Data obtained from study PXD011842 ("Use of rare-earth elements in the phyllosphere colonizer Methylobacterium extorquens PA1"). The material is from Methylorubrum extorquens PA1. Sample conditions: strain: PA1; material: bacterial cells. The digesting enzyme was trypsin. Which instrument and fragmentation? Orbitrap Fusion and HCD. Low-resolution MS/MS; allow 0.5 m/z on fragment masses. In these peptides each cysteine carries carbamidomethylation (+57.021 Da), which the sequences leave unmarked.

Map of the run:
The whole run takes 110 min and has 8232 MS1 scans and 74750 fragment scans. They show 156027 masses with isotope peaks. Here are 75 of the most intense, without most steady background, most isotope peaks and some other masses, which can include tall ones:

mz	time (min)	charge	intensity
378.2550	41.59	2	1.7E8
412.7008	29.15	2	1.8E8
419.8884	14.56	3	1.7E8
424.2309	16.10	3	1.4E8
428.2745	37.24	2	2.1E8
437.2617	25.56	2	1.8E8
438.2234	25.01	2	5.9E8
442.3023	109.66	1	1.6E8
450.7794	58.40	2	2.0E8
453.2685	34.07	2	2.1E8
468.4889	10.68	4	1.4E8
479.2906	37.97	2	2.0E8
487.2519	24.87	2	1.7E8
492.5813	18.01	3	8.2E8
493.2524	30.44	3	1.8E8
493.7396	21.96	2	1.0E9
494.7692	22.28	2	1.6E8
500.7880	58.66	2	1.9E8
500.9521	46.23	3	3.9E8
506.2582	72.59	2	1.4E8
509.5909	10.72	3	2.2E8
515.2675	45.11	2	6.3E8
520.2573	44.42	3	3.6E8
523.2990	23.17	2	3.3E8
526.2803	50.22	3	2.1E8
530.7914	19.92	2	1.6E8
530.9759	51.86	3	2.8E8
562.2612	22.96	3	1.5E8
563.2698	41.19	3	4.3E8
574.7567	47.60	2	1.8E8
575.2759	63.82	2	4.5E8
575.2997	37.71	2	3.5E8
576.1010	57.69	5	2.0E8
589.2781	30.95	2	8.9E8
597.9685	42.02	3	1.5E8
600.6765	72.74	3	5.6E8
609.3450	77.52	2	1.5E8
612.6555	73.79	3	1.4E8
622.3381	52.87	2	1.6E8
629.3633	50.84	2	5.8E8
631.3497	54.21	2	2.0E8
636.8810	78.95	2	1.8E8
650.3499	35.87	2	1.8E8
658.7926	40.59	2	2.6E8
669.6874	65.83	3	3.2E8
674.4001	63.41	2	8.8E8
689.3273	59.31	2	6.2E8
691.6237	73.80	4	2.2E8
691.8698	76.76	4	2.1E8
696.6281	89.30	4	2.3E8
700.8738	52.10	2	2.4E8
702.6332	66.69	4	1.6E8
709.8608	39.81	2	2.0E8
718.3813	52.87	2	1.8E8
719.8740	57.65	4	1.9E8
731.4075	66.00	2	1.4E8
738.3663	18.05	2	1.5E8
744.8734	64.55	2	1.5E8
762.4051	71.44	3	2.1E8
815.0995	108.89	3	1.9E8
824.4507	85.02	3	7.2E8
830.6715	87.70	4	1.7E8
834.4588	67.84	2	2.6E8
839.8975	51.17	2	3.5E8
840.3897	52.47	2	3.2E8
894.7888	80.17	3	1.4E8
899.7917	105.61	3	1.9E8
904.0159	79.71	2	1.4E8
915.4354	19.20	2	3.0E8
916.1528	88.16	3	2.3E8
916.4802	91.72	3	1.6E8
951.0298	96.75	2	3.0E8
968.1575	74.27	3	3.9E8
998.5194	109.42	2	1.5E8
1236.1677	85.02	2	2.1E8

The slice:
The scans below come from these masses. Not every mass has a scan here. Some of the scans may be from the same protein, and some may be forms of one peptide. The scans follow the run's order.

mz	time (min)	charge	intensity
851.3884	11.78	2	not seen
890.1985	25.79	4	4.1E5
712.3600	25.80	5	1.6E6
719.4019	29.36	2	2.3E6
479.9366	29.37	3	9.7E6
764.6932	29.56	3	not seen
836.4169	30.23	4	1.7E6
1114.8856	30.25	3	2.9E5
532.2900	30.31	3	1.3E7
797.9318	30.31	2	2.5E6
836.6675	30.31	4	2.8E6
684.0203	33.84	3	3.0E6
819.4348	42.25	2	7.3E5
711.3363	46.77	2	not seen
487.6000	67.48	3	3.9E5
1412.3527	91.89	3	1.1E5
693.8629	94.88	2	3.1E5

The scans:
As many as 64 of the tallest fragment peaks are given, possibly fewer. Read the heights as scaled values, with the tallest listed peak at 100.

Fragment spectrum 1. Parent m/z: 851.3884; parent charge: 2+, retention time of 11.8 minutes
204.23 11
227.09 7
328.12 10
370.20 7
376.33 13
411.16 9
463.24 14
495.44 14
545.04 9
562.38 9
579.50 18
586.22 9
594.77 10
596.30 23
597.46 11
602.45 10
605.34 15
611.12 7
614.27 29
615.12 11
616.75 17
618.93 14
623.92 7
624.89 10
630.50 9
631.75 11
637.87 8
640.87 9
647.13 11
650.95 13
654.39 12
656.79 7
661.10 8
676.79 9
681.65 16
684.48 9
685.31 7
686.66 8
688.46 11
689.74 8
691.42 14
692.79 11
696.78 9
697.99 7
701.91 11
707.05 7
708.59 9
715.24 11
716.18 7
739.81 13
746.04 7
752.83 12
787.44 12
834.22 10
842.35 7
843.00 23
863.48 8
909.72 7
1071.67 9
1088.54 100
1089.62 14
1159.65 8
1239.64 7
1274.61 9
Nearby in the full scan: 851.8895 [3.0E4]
What each peak is: [(204.23, "y2 +GK"), (376.33, "y4 +GD"), (463.24, "y5 +S"), (863.48, "y9"), (1088.54, "y11 +PQ"), (545.04, "y11 2+"), (1159.65, "y12 +A"), (328.12, "b3 +TPE"), (614.27, "b6 +TNA"), (1239.64, "b12"), (411.16, "b4-H2O"), (596.30, "b6-H2O"), (586.22, "a6"), (842.35, "p-H2O 2+"), (597.46, "b6-H2O iso1"), (615.12, "b6 iso1"), (1089.62, "y11 iso1")]
Peptide matches:
1) TPETNAPQGNTQSGDGK: near certain

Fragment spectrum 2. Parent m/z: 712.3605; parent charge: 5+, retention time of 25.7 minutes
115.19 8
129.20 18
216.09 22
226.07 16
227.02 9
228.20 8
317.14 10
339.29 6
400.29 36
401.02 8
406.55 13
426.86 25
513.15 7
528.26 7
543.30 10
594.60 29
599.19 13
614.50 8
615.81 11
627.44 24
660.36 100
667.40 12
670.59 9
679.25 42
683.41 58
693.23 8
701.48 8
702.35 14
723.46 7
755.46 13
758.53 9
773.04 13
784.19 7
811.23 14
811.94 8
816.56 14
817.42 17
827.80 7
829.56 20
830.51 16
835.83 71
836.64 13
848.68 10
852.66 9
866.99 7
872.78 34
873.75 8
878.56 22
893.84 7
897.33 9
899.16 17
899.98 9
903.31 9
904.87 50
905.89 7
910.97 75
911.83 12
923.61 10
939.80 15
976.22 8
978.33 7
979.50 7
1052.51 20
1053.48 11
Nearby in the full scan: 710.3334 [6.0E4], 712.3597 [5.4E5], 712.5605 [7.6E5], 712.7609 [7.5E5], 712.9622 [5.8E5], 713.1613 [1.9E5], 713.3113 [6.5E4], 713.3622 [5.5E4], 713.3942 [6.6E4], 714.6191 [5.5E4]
What each peak is: [(400.29, "y3 +PQR"), (528.26, "y4 +Q"), (627.44, "y5 +V"), (755.46, "y6 +Q"), (852.66, "y7 +P"), (426.86, "y7 2+"), (923.61, "y8 +A"), (1052.51, "y20 2+"), (702.35, "y20 3+"), (835.83, "y24 3+"), (216.09, "b2 +SK"), (317.14, "b3 +T"), (543.30, "b5 +PE"), (758.53, "b7 +TN"), (829.56, "b8 +A"), (848.68, "b17-H2O 2+")]
Peptide matches:
1) SKTPETNAPQGNTQSGDGKDTARPVPAPQVQPQR: near certain

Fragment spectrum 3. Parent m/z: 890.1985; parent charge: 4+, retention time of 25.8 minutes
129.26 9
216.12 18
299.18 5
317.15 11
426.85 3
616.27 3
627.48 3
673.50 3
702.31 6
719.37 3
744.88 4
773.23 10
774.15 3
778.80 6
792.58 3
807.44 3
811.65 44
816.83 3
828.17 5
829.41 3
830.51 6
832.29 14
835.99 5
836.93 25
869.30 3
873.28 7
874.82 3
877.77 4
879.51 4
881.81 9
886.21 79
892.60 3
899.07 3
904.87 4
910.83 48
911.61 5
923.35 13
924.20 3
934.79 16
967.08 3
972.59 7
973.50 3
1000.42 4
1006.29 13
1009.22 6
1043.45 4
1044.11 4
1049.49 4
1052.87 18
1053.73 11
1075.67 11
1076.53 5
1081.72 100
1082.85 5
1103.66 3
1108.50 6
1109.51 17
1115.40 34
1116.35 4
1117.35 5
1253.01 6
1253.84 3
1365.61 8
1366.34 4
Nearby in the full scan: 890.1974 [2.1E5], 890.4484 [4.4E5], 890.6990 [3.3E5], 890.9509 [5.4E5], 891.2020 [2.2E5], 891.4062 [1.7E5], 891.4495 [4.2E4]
Same neutral mass as scan 2, in a different charge state and at about the same time. Recurring here: that scan's b2, b3, y5, y7 2+ and y20 2+.
What each peak is: [(627.48, "y5"), (426.85, "y7 2+ +PQ"), (773.23, "y14 2+"), (830.51, "y15 2+ +D"), (1009.22, "y19 2+"), (1052.87, "y20 2+ +S"), (1365.61, "y26 2+"), (910.83, "y26 3+"), (1006.29, "y29 3+ +TNA"), (216.12, "b2 +SK"), (317.15, "b3 +T"), (299.18, "b3-H2O"), (923.35, "y8 or y17 2+")]
Peptide matches:
1) SKTPETNAPQGNTQSGDGKDTARPVPAPQVQPQR: near certain

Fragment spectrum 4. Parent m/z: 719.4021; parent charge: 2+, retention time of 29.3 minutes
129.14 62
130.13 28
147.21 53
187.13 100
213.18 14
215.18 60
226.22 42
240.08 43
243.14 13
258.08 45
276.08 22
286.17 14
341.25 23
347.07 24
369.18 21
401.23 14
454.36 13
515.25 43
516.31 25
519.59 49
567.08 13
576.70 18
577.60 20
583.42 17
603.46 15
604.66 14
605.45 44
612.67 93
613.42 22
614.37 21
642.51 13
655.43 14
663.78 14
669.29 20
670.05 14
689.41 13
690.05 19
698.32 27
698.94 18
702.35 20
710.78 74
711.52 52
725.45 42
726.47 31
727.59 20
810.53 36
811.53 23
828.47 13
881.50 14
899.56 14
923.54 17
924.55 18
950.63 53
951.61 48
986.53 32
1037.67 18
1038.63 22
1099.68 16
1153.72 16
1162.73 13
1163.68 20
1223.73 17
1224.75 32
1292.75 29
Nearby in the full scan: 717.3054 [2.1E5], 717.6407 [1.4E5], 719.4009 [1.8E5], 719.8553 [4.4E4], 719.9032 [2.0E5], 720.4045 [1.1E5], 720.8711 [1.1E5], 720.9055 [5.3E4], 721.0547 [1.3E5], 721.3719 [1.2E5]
What each peak is: [(147.21, "y1 +K"), (276.08, "y2 +E"), (347.07, "y3 +A"), (515.25, "y5 +PA"), (725.45, "y7 +PL"), (950.63, "y9 +PK"), (1037.67, "y10 +S"), (519.59, "y10 2+"), (1223.73, "y12 +AD"), (612.67, "y12 2+"), (215.18, "b2 +TL"), (286.17, "b3 +A"), (401.23, "b4 +D"), (810.53, "b8"), (923.54, "b9 +L"), (1162.73, "b12 +PAA"), (129.14, "y1-H2O"), (187.13, "a2"), (258.08, "a3"), (710.78, "p-H2O 2+"), (811.53, "b8 iso1")]
Peptide matches:
1) TLADSPKPLPAAEK: near certain

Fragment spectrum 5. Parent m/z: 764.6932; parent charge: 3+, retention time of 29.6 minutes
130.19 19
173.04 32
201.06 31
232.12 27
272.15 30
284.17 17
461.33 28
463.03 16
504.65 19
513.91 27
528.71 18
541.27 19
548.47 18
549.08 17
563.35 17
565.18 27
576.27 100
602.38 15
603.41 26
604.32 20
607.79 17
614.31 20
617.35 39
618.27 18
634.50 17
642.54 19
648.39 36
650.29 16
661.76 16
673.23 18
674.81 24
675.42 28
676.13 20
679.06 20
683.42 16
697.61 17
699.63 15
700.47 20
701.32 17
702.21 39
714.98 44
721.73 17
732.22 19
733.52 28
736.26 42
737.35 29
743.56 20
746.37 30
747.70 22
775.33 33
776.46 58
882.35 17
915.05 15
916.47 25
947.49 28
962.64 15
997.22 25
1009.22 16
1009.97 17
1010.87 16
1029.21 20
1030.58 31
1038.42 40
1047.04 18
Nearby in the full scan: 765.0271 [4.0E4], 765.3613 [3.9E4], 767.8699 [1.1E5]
What each peak is: [(232.12, "y2 +GR"), (461.33, "y4 +TQ"), (576.27, "y5 +D"), (675.42, "y6 +V"), (776.46, "y7 +T"), (947.49, "y9 +GN"), (997.22, "y18 2+"), (201.06, "b2 +AE"), (603.41, "b5 +VFR"), (1030.58, "b9"), (702.21, "b13 2+"), (173.04, "a2"), (272.15, "a3"), (916.47, "b8 or b17 2+")]
Peptide matches:
1) AEVFREPSNNSNGNTVDTQGR: near certain

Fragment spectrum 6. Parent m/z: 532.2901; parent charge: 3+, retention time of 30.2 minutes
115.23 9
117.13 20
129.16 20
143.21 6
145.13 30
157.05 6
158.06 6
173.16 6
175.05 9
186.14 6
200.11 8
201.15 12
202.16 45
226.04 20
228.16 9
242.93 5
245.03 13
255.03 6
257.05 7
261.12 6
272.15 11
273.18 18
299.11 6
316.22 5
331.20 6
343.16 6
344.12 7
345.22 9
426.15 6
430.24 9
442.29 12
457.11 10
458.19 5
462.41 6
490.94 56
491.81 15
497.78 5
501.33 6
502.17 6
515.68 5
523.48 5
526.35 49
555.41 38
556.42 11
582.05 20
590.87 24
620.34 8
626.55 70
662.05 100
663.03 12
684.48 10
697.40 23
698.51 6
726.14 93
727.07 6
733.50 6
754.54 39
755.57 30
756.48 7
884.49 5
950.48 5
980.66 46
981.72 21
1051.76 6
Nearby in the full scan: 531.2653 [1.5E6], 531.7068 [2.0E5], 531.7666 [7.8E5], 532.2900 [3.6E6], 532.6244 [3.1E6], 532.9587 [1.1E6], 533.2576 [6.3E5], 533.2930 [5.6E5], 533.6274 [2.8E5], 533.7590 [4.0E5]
What each peak is: [(175.05, "y1 +R"), (345.22, "y3 +AV"), (555.41, "y5 +PI"), (684.48, "y6 +E"), (442.29, "y8 2+ +KA"), (980.66, "y9 +P"), (490.94, "y9 2+"), (1051.76, "y10 +A"), (590.87, "y11 2+ +E"), (626.55, "y12 2+ +A"), (662.05, "y13 2+ +A"), (697.40, "y14 2+ +A"), (726.14, "y15 2+ +G"), (754.54, "y16 2+ +G"), (145.13, "b2 +SG"), (202.16, "b3 +G"), (273.18, "b4 +A"), (344.12, "b5 +A"), (582.05, "y11-H2O 2+"), (117.13, "a2"), (316.22, "a5"), (556.42, "y5 iso1"), (981.72, "y9 iso1")]
Peptide matches:
1) SGGAAAEAPKAEPIAVR: near certain

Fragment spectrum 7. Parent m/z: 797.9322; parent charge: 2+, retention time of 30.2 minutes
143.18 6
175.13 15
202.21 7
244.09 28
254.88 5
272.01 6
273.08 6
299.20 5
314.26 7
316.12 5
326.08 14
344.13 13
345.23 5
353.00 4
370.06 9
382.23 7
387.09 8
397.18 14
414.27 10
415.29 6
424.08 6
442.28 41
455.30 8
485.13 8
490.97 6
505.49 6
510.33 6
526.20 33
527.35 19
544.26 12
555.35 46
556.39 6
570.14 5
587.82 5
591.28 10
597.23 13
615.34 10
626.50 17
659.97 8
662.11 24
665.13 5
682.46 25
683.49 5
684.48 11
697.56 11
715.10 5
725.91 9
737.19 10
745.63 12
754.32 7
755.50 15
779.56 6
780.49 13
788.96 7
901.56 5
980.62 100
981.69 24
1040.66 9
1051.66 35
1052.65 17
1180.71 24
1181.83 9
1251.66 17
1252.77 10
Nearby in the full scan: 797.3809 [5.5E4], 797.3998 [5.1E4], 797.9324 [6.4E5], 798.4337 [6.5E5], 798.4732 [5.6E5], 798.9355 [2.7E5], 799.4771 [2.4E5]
The same neutral mass as scan 6, at another charge and at about the same time. The peaks in common include scan 6's y8 2+, y9, y9 2+, y10, y12 2+, y13 2+, y14 2+ and y15 2+.
What each peak is: [(175.13, "y1 +R"), (345.23, "y3 +AV"), (555.35, "y5 +PI"), (684.48, "y6 +E"), (755.50, "y7 +A"), (442.28, "y8 2+ +K"), (980.62, "y9 +P"), (490.97, "y9 2+"), (1051.66, "y10 +A"), (1180.71, "y11 +E"), (1251.66, "y12 +A"), (626.50, "y12 2+"), (662.11, "y13 2+ +A"), (697.56, "y14 2+ +A"), (725.91, "y15 2+ +G"), (202.21, "b3 +SGG"), (273.08, "b4 +A"), (344.13, "b5 +A"), (544.26, "b7 +AE"), (615.34, "b8 +A"), (1040.66, "b12"), (745.63, "y16-H2O 2+"), (326.08, "b5-H2O"), (397.18, "b6-H2O"), (526.20, "b7-H2O"), (597.23, "b8-H2O"), (316.12, "a5"), (788.96, "p-H2O 2+"), (556.39, "y5 iso1"), (981.69, "y9 iso1"), (1052.65, "y10 iso1"), (1181.83, "y11 iso1"), (1252.77, "y12 iso1")]
Peptide matches:
1) SGGAAAEAPKAEPIAVR: near certain

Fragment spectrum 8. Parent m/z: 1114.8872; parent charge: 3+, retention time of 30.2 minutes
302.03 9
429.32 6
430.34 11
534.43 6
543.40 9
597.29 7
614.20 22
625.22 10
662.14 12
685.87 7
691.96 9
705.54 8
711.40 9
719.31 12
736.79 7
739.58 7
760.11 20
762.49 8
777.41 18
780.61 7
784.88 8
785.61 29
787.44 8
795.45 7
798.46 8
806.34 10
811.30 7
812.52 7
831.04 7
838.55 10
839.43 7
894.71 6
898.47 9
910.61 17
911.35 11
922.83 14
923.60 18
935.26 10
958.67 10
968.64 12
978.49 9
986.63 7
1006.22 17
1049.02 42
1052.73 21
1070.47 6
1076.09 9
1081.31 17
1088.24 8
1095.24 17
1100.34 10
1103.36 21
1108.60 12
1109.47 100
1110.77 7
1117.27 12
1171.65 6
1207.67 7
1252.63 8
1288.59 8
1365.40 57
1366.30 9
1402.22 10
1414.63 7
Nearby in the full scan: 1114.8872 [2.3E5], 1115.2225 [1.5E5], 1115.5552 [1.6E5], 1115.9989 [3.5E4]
Against scan 3, the neutral mass is about 215.13 Da lighter. Recurring here: scan 3's y20 2+, y26 2+, y26 3+ and y29 3+.
What each peak is: [(923.60, "y8"), (894.71, "y16 2+"), (922.83, "y17 2+ +G"), (1052.73, "y20 2+ +SGD"), (1252.63, "y24 2+"), (1365.40, "y26 2+ +PQ"), (910.61, "y26 3+"), (1006.22, "y29 3+ +TNA"), (1049.02, "y30 3+ +E"), (1081.31, "y31 3+ +P"), (429.32, "b4"), (543.40, "b5 +N"), (614.20, "b6 +A"), (711.40, "b7 +P"), (597.29, "b6-NH3")]
Peptide matches:
1) TPETNAPQGNTQSGDGKDTARPVPAPQVQPQR: very likely

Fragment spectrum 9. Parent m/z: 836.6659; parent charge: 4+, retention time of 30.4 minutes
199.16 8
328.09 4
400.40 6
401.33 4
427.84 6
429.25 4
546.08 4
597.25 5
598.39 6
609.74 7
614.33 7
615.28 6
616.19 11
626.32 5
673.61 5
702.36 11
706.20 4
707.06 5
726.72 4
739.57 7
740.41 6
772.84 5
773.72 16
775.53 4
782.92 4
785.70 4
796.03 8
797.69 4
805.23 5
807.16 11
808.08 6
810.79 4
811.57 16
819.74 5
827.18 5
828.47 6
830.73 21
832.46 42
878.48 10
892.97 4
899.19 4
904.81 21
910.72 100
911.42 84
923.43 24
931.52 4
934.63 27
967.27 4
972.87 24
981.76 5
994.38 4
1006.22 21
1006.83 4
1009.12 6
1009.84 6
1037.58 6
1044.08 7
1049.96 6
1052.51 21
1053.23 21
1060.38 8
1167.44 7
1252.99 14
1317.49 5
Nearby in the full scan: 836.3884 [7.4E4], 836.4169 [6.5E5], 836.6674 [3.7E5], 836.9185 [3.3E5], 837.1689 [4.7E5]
What each peak is: [(400.40, "y3 +PQR"), (830.73, "y15 2+"), (1009.12, "y19 2+"), (1052.51, "y20 2+ +S"), (702.36, "y20 3+"), (1167.44, "y22 2+ +TQ"), (1252.99, "y24 2+ +GN"), (910.72, "y26 3+ +PQ"), (934.63, "y27 3+ +A"), (1006.22, "y29 3+ +TN"), (199.16, "b2 +TP"), (328.09, "b3 +E"), (429.25, "b4 +T"), (614.33, "b6 +NA"), (597.25, "b6-NH3"), (811.57, "a8"), (878.48, "b9-H2O or y25 3+"), (923.43, "y8 or y17 2+")]
Peptide matches:
1) TPETNAPQGNTQSGDGKDTARPVPAPQVQPQR at M+1: toss-up
2) TPETN(+0.98)APQGNTQSGDGKDTARPVPAPQVQPQR: long shot
3) TPETNAPQGN(+0.98)TQSGDGKDTARPVPAPQVQPQR: long shot

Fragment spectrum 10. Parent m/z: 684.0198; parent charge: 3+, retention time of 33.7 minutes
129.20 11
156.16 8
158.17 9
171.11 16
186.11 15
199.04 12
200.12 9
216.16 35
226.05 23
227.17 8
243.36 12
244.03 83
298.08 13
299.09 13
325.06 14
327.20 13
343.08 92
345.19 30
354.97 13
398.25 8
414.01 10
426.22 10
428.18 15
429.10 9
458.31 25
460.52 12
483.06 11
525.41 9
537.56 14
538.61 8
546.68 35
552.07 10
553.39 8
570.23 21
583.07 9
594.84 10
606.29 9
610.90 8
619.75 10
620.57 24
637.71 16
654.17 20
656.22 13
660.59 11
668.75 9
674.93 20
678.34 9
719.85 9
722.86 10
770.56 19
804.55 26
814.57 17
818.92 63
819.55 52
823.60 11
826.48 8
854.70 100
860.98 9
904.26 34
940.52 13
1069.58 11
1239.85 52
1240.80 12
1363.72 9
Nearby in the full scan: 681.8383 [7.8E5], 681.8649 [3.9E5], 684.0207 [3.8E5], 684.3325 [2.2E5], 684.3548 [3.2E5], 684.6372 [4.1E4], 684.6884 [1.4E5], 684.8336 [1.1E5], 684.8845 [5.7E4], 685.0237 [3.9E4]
What each peak is: [(345.19, "y3 +PTK"), (458.31, "y4 +I"), (814.57, "y8"), (1239.85, "y12"), (620.57, "y12 2+"), (656.22, "y13 2+ +A"), (719.85, "y14 2+ +Q"), (770.56, "y15 2+ +T"), (818.92, "y16 2+ +P"), (546.68, "y16 3+"), (854.70, "y17 2+ +A"), (570.23, "y17 3+"), (904.26, "y18 2+ +V"), (244.03, "b2 +NE"), (343.08, "b3 +V"), (129.20, "y1-H2O"), (327.20, "y3-H2O"), (226.05, "b2-H2O"), (325.06, "b3-H2O"), (216.16, "a2"), (414.01, "b4 or y12 3+"), (678.34, "p-H2O 3+"), (1240.80, "y12 iso1")]
Peptide matches:
1) NEVAPTQAPEAKPSGDIPTK: near certain

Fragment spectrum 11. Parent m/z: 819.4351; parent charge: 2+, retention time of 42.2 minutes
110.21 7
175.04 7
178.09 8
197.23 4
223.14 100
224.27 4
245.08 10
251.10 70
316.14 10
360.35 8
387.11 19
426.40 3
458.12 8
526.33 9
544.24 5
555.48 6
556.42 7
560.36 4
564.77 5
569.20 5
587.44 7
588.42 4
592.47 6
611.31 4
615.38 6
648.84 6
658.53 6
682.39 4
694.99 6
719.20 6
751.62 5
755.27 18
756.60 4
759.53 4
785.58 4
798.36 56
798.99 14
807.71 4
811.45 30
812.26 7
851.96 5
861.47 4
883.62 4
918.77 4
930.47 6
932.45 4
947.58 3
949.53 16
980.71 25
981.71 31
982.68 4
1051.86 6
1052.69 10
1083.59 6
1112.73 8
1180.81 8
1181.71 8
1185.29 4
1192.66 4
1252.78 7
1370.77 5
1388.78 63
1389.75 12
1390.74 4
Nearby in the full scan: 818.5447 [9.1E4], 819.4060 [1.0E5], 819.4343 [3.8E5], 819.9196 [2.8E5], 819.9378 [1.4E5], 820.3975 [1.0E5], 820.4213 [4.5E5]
Relative to scan 7, this peptide measures about 43.01 Da heavier. Shared peaks include scan 7's y1, y5 and y9. Shifted by that mass: that scan's b3 to 245.08, b4 to 316.14, b5 to 387.11, b12 to 1083.59.
What each peak is: [(175.04, "y1 +R"), (555.48, "y5"), (980.71, "y9"), (526.33, "y10 2+ +A"), (245.08, "b3 +(+43.01)-SGG"), (316.14, "b4 +A"), (387.11, "b5 +A"), (458.12, "b6 +A"), (1083.59, "b12"), (569.20, "b7-H2O"), (755.27, "b9 or y7")]
Peptide matches:
1) (+43.01)-SGGAAAEAPKAEPIAVR: very likely

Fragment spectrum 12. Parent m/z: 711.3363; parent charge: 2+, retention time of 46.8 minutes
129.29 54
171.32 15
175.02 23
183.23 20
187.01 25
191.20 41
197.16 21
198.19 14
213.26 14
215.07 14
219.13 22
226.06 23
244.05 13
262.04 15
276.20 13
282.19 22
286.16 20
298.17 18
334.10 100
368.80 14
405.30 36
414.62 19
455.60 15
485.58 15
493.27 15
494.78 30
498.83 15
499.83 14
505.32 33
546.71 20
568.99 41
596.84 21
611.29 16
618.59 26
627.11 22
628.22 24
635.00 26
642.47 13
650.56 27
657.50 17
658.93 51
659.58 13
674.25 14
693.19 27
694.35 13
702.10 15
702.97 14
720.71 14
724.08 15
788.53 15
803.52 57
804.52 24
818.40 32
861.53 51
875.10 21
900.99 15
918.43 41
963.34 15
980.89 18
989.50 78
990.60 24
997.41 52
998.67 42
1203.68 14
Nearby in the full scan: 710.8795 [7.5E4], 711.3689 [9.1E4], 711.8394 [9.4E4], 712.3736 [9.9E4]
What each peak is: [(175.02, "y1 +R"), (505.32, "y4 +SNE"), (618.59, "y5 +L"), (803.52, "y7 +GQ"), (918.43, "y8 +D"), (989.50, "y9 +A"), (1203.68, "y11 +DV"), (219.13, "b2 +AF"), (334.10, "b3 +D"), (286.16, "y2-H2O"), (191.20, "a2"), (405.30, "a4"), (990.60, "y9 iso1")]
Peptide matches:
1) AFDVADGQLSNER: near certain

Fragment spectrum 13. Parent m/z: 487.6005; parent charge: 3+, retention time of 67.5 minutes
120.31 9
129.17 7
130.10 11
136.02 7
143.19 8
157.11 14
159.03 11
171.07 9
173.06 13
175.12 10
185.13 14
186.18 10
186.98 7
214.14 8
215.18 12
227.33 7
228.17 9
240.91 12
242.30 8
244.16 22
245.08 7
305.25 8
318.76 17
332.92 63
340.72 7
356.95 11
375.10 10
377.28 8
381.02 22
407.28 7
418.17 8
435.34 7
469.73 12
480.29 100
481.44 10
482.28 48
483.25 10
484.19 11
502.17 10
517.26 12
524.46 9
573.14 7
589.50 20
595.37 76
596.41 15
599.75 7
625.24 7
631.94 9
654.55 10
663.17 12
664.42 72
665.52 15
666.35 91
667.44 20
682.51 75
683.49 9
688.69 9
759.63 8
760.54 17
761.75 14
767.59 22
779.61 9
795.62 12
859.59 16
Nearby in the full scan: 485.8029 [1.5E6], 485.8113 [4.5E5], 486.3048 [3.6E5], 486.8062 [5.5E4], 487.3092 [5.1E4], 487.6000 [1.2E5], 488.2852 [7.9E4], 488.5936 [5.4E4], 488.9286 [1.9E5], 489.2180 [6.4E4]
What each peak is: [(175.12, "y1 +R"), (480.29, "y4 +FGT"), (666.35, "y6 +AD"), (482.28, "b4"), (682.51, "b6 +LS"), (795.62, "b7 +I"), (157.11, "y1-H2O"), (664.42, "b6-H2O"), (129.17, "a1"), (595.37, "b5 or y5"), (481.44, "y4 iso1"), (483.25, "b4 iso1"), (665.52, "b6-H2O iso1"), (667.44, "y6 iso1"), (683.49, "b6 iso1")]
Peptide matches:
1) RLPDLSIADFGTR: near certain

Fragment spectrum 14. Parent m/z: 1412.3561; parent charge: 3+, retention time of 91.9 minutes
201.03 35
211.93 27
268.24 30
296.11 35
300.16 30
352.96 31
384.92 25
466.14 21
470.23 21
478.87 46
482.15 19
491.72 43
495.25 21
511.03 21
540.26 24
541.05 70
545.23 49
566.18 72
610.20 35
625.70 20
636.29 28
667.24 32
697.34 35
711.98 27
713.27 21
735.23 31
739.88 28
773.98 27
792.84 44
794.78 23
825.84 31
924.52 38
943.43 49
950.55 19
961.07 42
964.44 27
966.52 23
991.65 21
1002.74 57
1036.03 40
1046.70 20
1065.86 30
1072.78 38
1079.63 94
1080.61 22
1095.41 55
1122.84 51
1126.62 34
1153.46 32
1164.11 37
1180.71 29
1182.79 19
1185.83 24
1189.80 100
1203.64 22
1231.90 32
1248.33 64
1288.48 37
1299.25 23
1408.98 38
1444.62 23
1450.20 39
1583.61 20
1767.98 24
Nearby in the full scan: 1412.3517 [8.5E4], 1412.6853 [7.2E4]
What each peak is: none
Peptide matches: none found

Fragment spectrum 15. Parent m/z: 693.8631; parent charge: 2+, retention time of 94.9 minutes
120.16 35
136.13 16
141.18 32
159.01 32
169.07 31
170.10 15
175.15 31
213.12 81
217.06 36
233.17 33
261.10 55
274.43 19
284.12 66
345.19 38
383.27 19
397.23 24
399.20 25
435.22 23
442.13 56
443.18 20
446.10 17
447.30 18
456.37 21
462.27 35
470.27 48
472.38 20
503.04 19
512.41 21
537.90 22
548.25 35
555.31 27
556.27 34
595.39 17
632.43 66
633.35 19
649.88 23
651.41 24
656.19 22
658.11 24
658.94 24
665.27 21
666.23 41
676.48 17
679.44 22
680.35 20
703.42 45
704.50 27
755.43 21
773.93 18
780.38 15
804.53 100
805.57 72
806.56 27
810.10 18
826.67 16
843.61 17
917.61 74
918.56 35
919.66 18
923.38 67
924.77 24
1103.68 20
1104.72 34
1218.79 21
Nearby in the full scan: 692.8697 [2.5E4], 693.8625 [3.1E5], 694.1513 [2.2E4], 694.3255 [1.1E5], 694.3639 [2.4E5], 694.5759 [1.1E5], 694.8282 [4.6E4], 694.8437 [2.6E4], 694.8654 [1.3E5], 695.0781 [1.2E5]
What each peak is: [(175.15, "y1 +R"), (345.19, "y3 +GI"), (446.10, "y4 +T"), (632.43, "y5 +W"), (703.42, "y6 +A"), (804.53, "y7 +T"), (917.61, "y8 +L"), (1103.68, "y9 +W"), (1218.79, "y10 +D"), (169.07, "b2 +AP"), (284.12, "b3 +D"), (470.27, "b4 +W"), (755.43, "b7 +LTA"), (923.38, "b8-H2O"), (141.18, "a2"), (555.31, "a5"), (159.01, "Imm-W"), (633.35, "y5 iso1"), (918.56, "y8 iso1")]
Peptide matches:
1) APDWLTAWTGIR: near certain

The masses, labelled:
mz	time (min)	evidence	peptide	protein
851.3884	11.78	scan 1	TPETNAPQGNTQSGDGK	C-type cytochrome (A0AAX3WI59)
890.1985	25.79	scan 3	SKTPETNAPQGNTQSGDGKDTARPVPAPQVQPQR	C-type cytochrome (A0AAX3WI59)
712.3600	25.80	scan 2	SKTPETNAPQGNTQSGDGKDTARPVPAPQVQPQR	C-type cytochrome (A0AAX3WI59)
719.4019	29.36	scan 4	TLADSPKPLPAAEK	C-type cytochrome (A0AAX3WI59)
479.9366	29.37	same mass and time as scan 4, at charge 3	TLADSPKPLPAAEK	C-type cytochrome (A0AAX3WI59)
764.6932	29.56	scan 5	AEVFREPSNNSNGNTVDTQGR	SMP-30/gluconolactonase/LRE family protein (A0AAX3WJ76)
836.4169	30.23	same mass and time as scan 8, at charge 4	TPETNAPQGNTQSGDGKDTARPVPAPQVQPQR	C-type cytochrome (A0AAX3WI59)
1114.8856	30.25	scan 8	TPETNAPQGNTQSGDGKDTARPVPAPQVQPQR	C-type cytochrome (A0AAX3WI59)
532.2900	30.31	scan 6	SGGAAAEAPKAEPIAVR	C-type cytochrome (A0AAX3WI59)
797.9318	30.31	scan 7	SGGAAAEAPKAEPIAVR	C-type cytochrome (A0AAX3WI59)
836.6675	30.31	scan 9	TPETNAPQGNTQSGDGKDTARPVPAPQVQPQR at M+1 (uncertain)	C-type cytochrome (A0AAX3WI59), if the peptide is right
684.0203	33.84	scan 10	NEVAPTQAPEAKPSGDIPTK	C-type cytochrome (A0AAX3WI59)
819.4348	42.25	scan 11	(+43.01)-SGGAAAEAPKAEPIAVR	C-type cytochrome (A0AAX3WI59)
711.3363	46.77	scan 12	AFDVADGQLSNER	SMP-30/gluconolactonase/LRE family protein (A0AAX3WJ76)
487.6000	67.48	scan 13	RLPDLSIADFGTR	pncB
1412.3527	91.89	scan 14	no label	-
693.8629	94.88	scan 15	APDWLTAWTGIR	pncB

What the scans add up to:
- Scans 1, 2, 3, 4, 6, 7, 8, 10 and 11: 6 peptides of C-type cytochrome (KEC54_01455, A0AAX3WI59, Methylorubrum extorquens). These scans cover residues 50-66, 168-181 and 228-281 of its 305 residues. Scan 9 may belong here too.
- Scans 5 and 12: 2 peptides of SMP-30/gluconolactonase/LRE family protein (KEC54_03375, A0AAX3WJ76, Methylorubrum extorquens). These scans cover residues 87-107 and 228-240 of its 328 residues.
- Scans 13 and 15: 2 peptides of Nicotinate phosphoribosyltransferase (pncB, A0A1S1P702, Methylorubrum extorquens). These scans cover residues 183-195 and 294-305 of its 432 residues.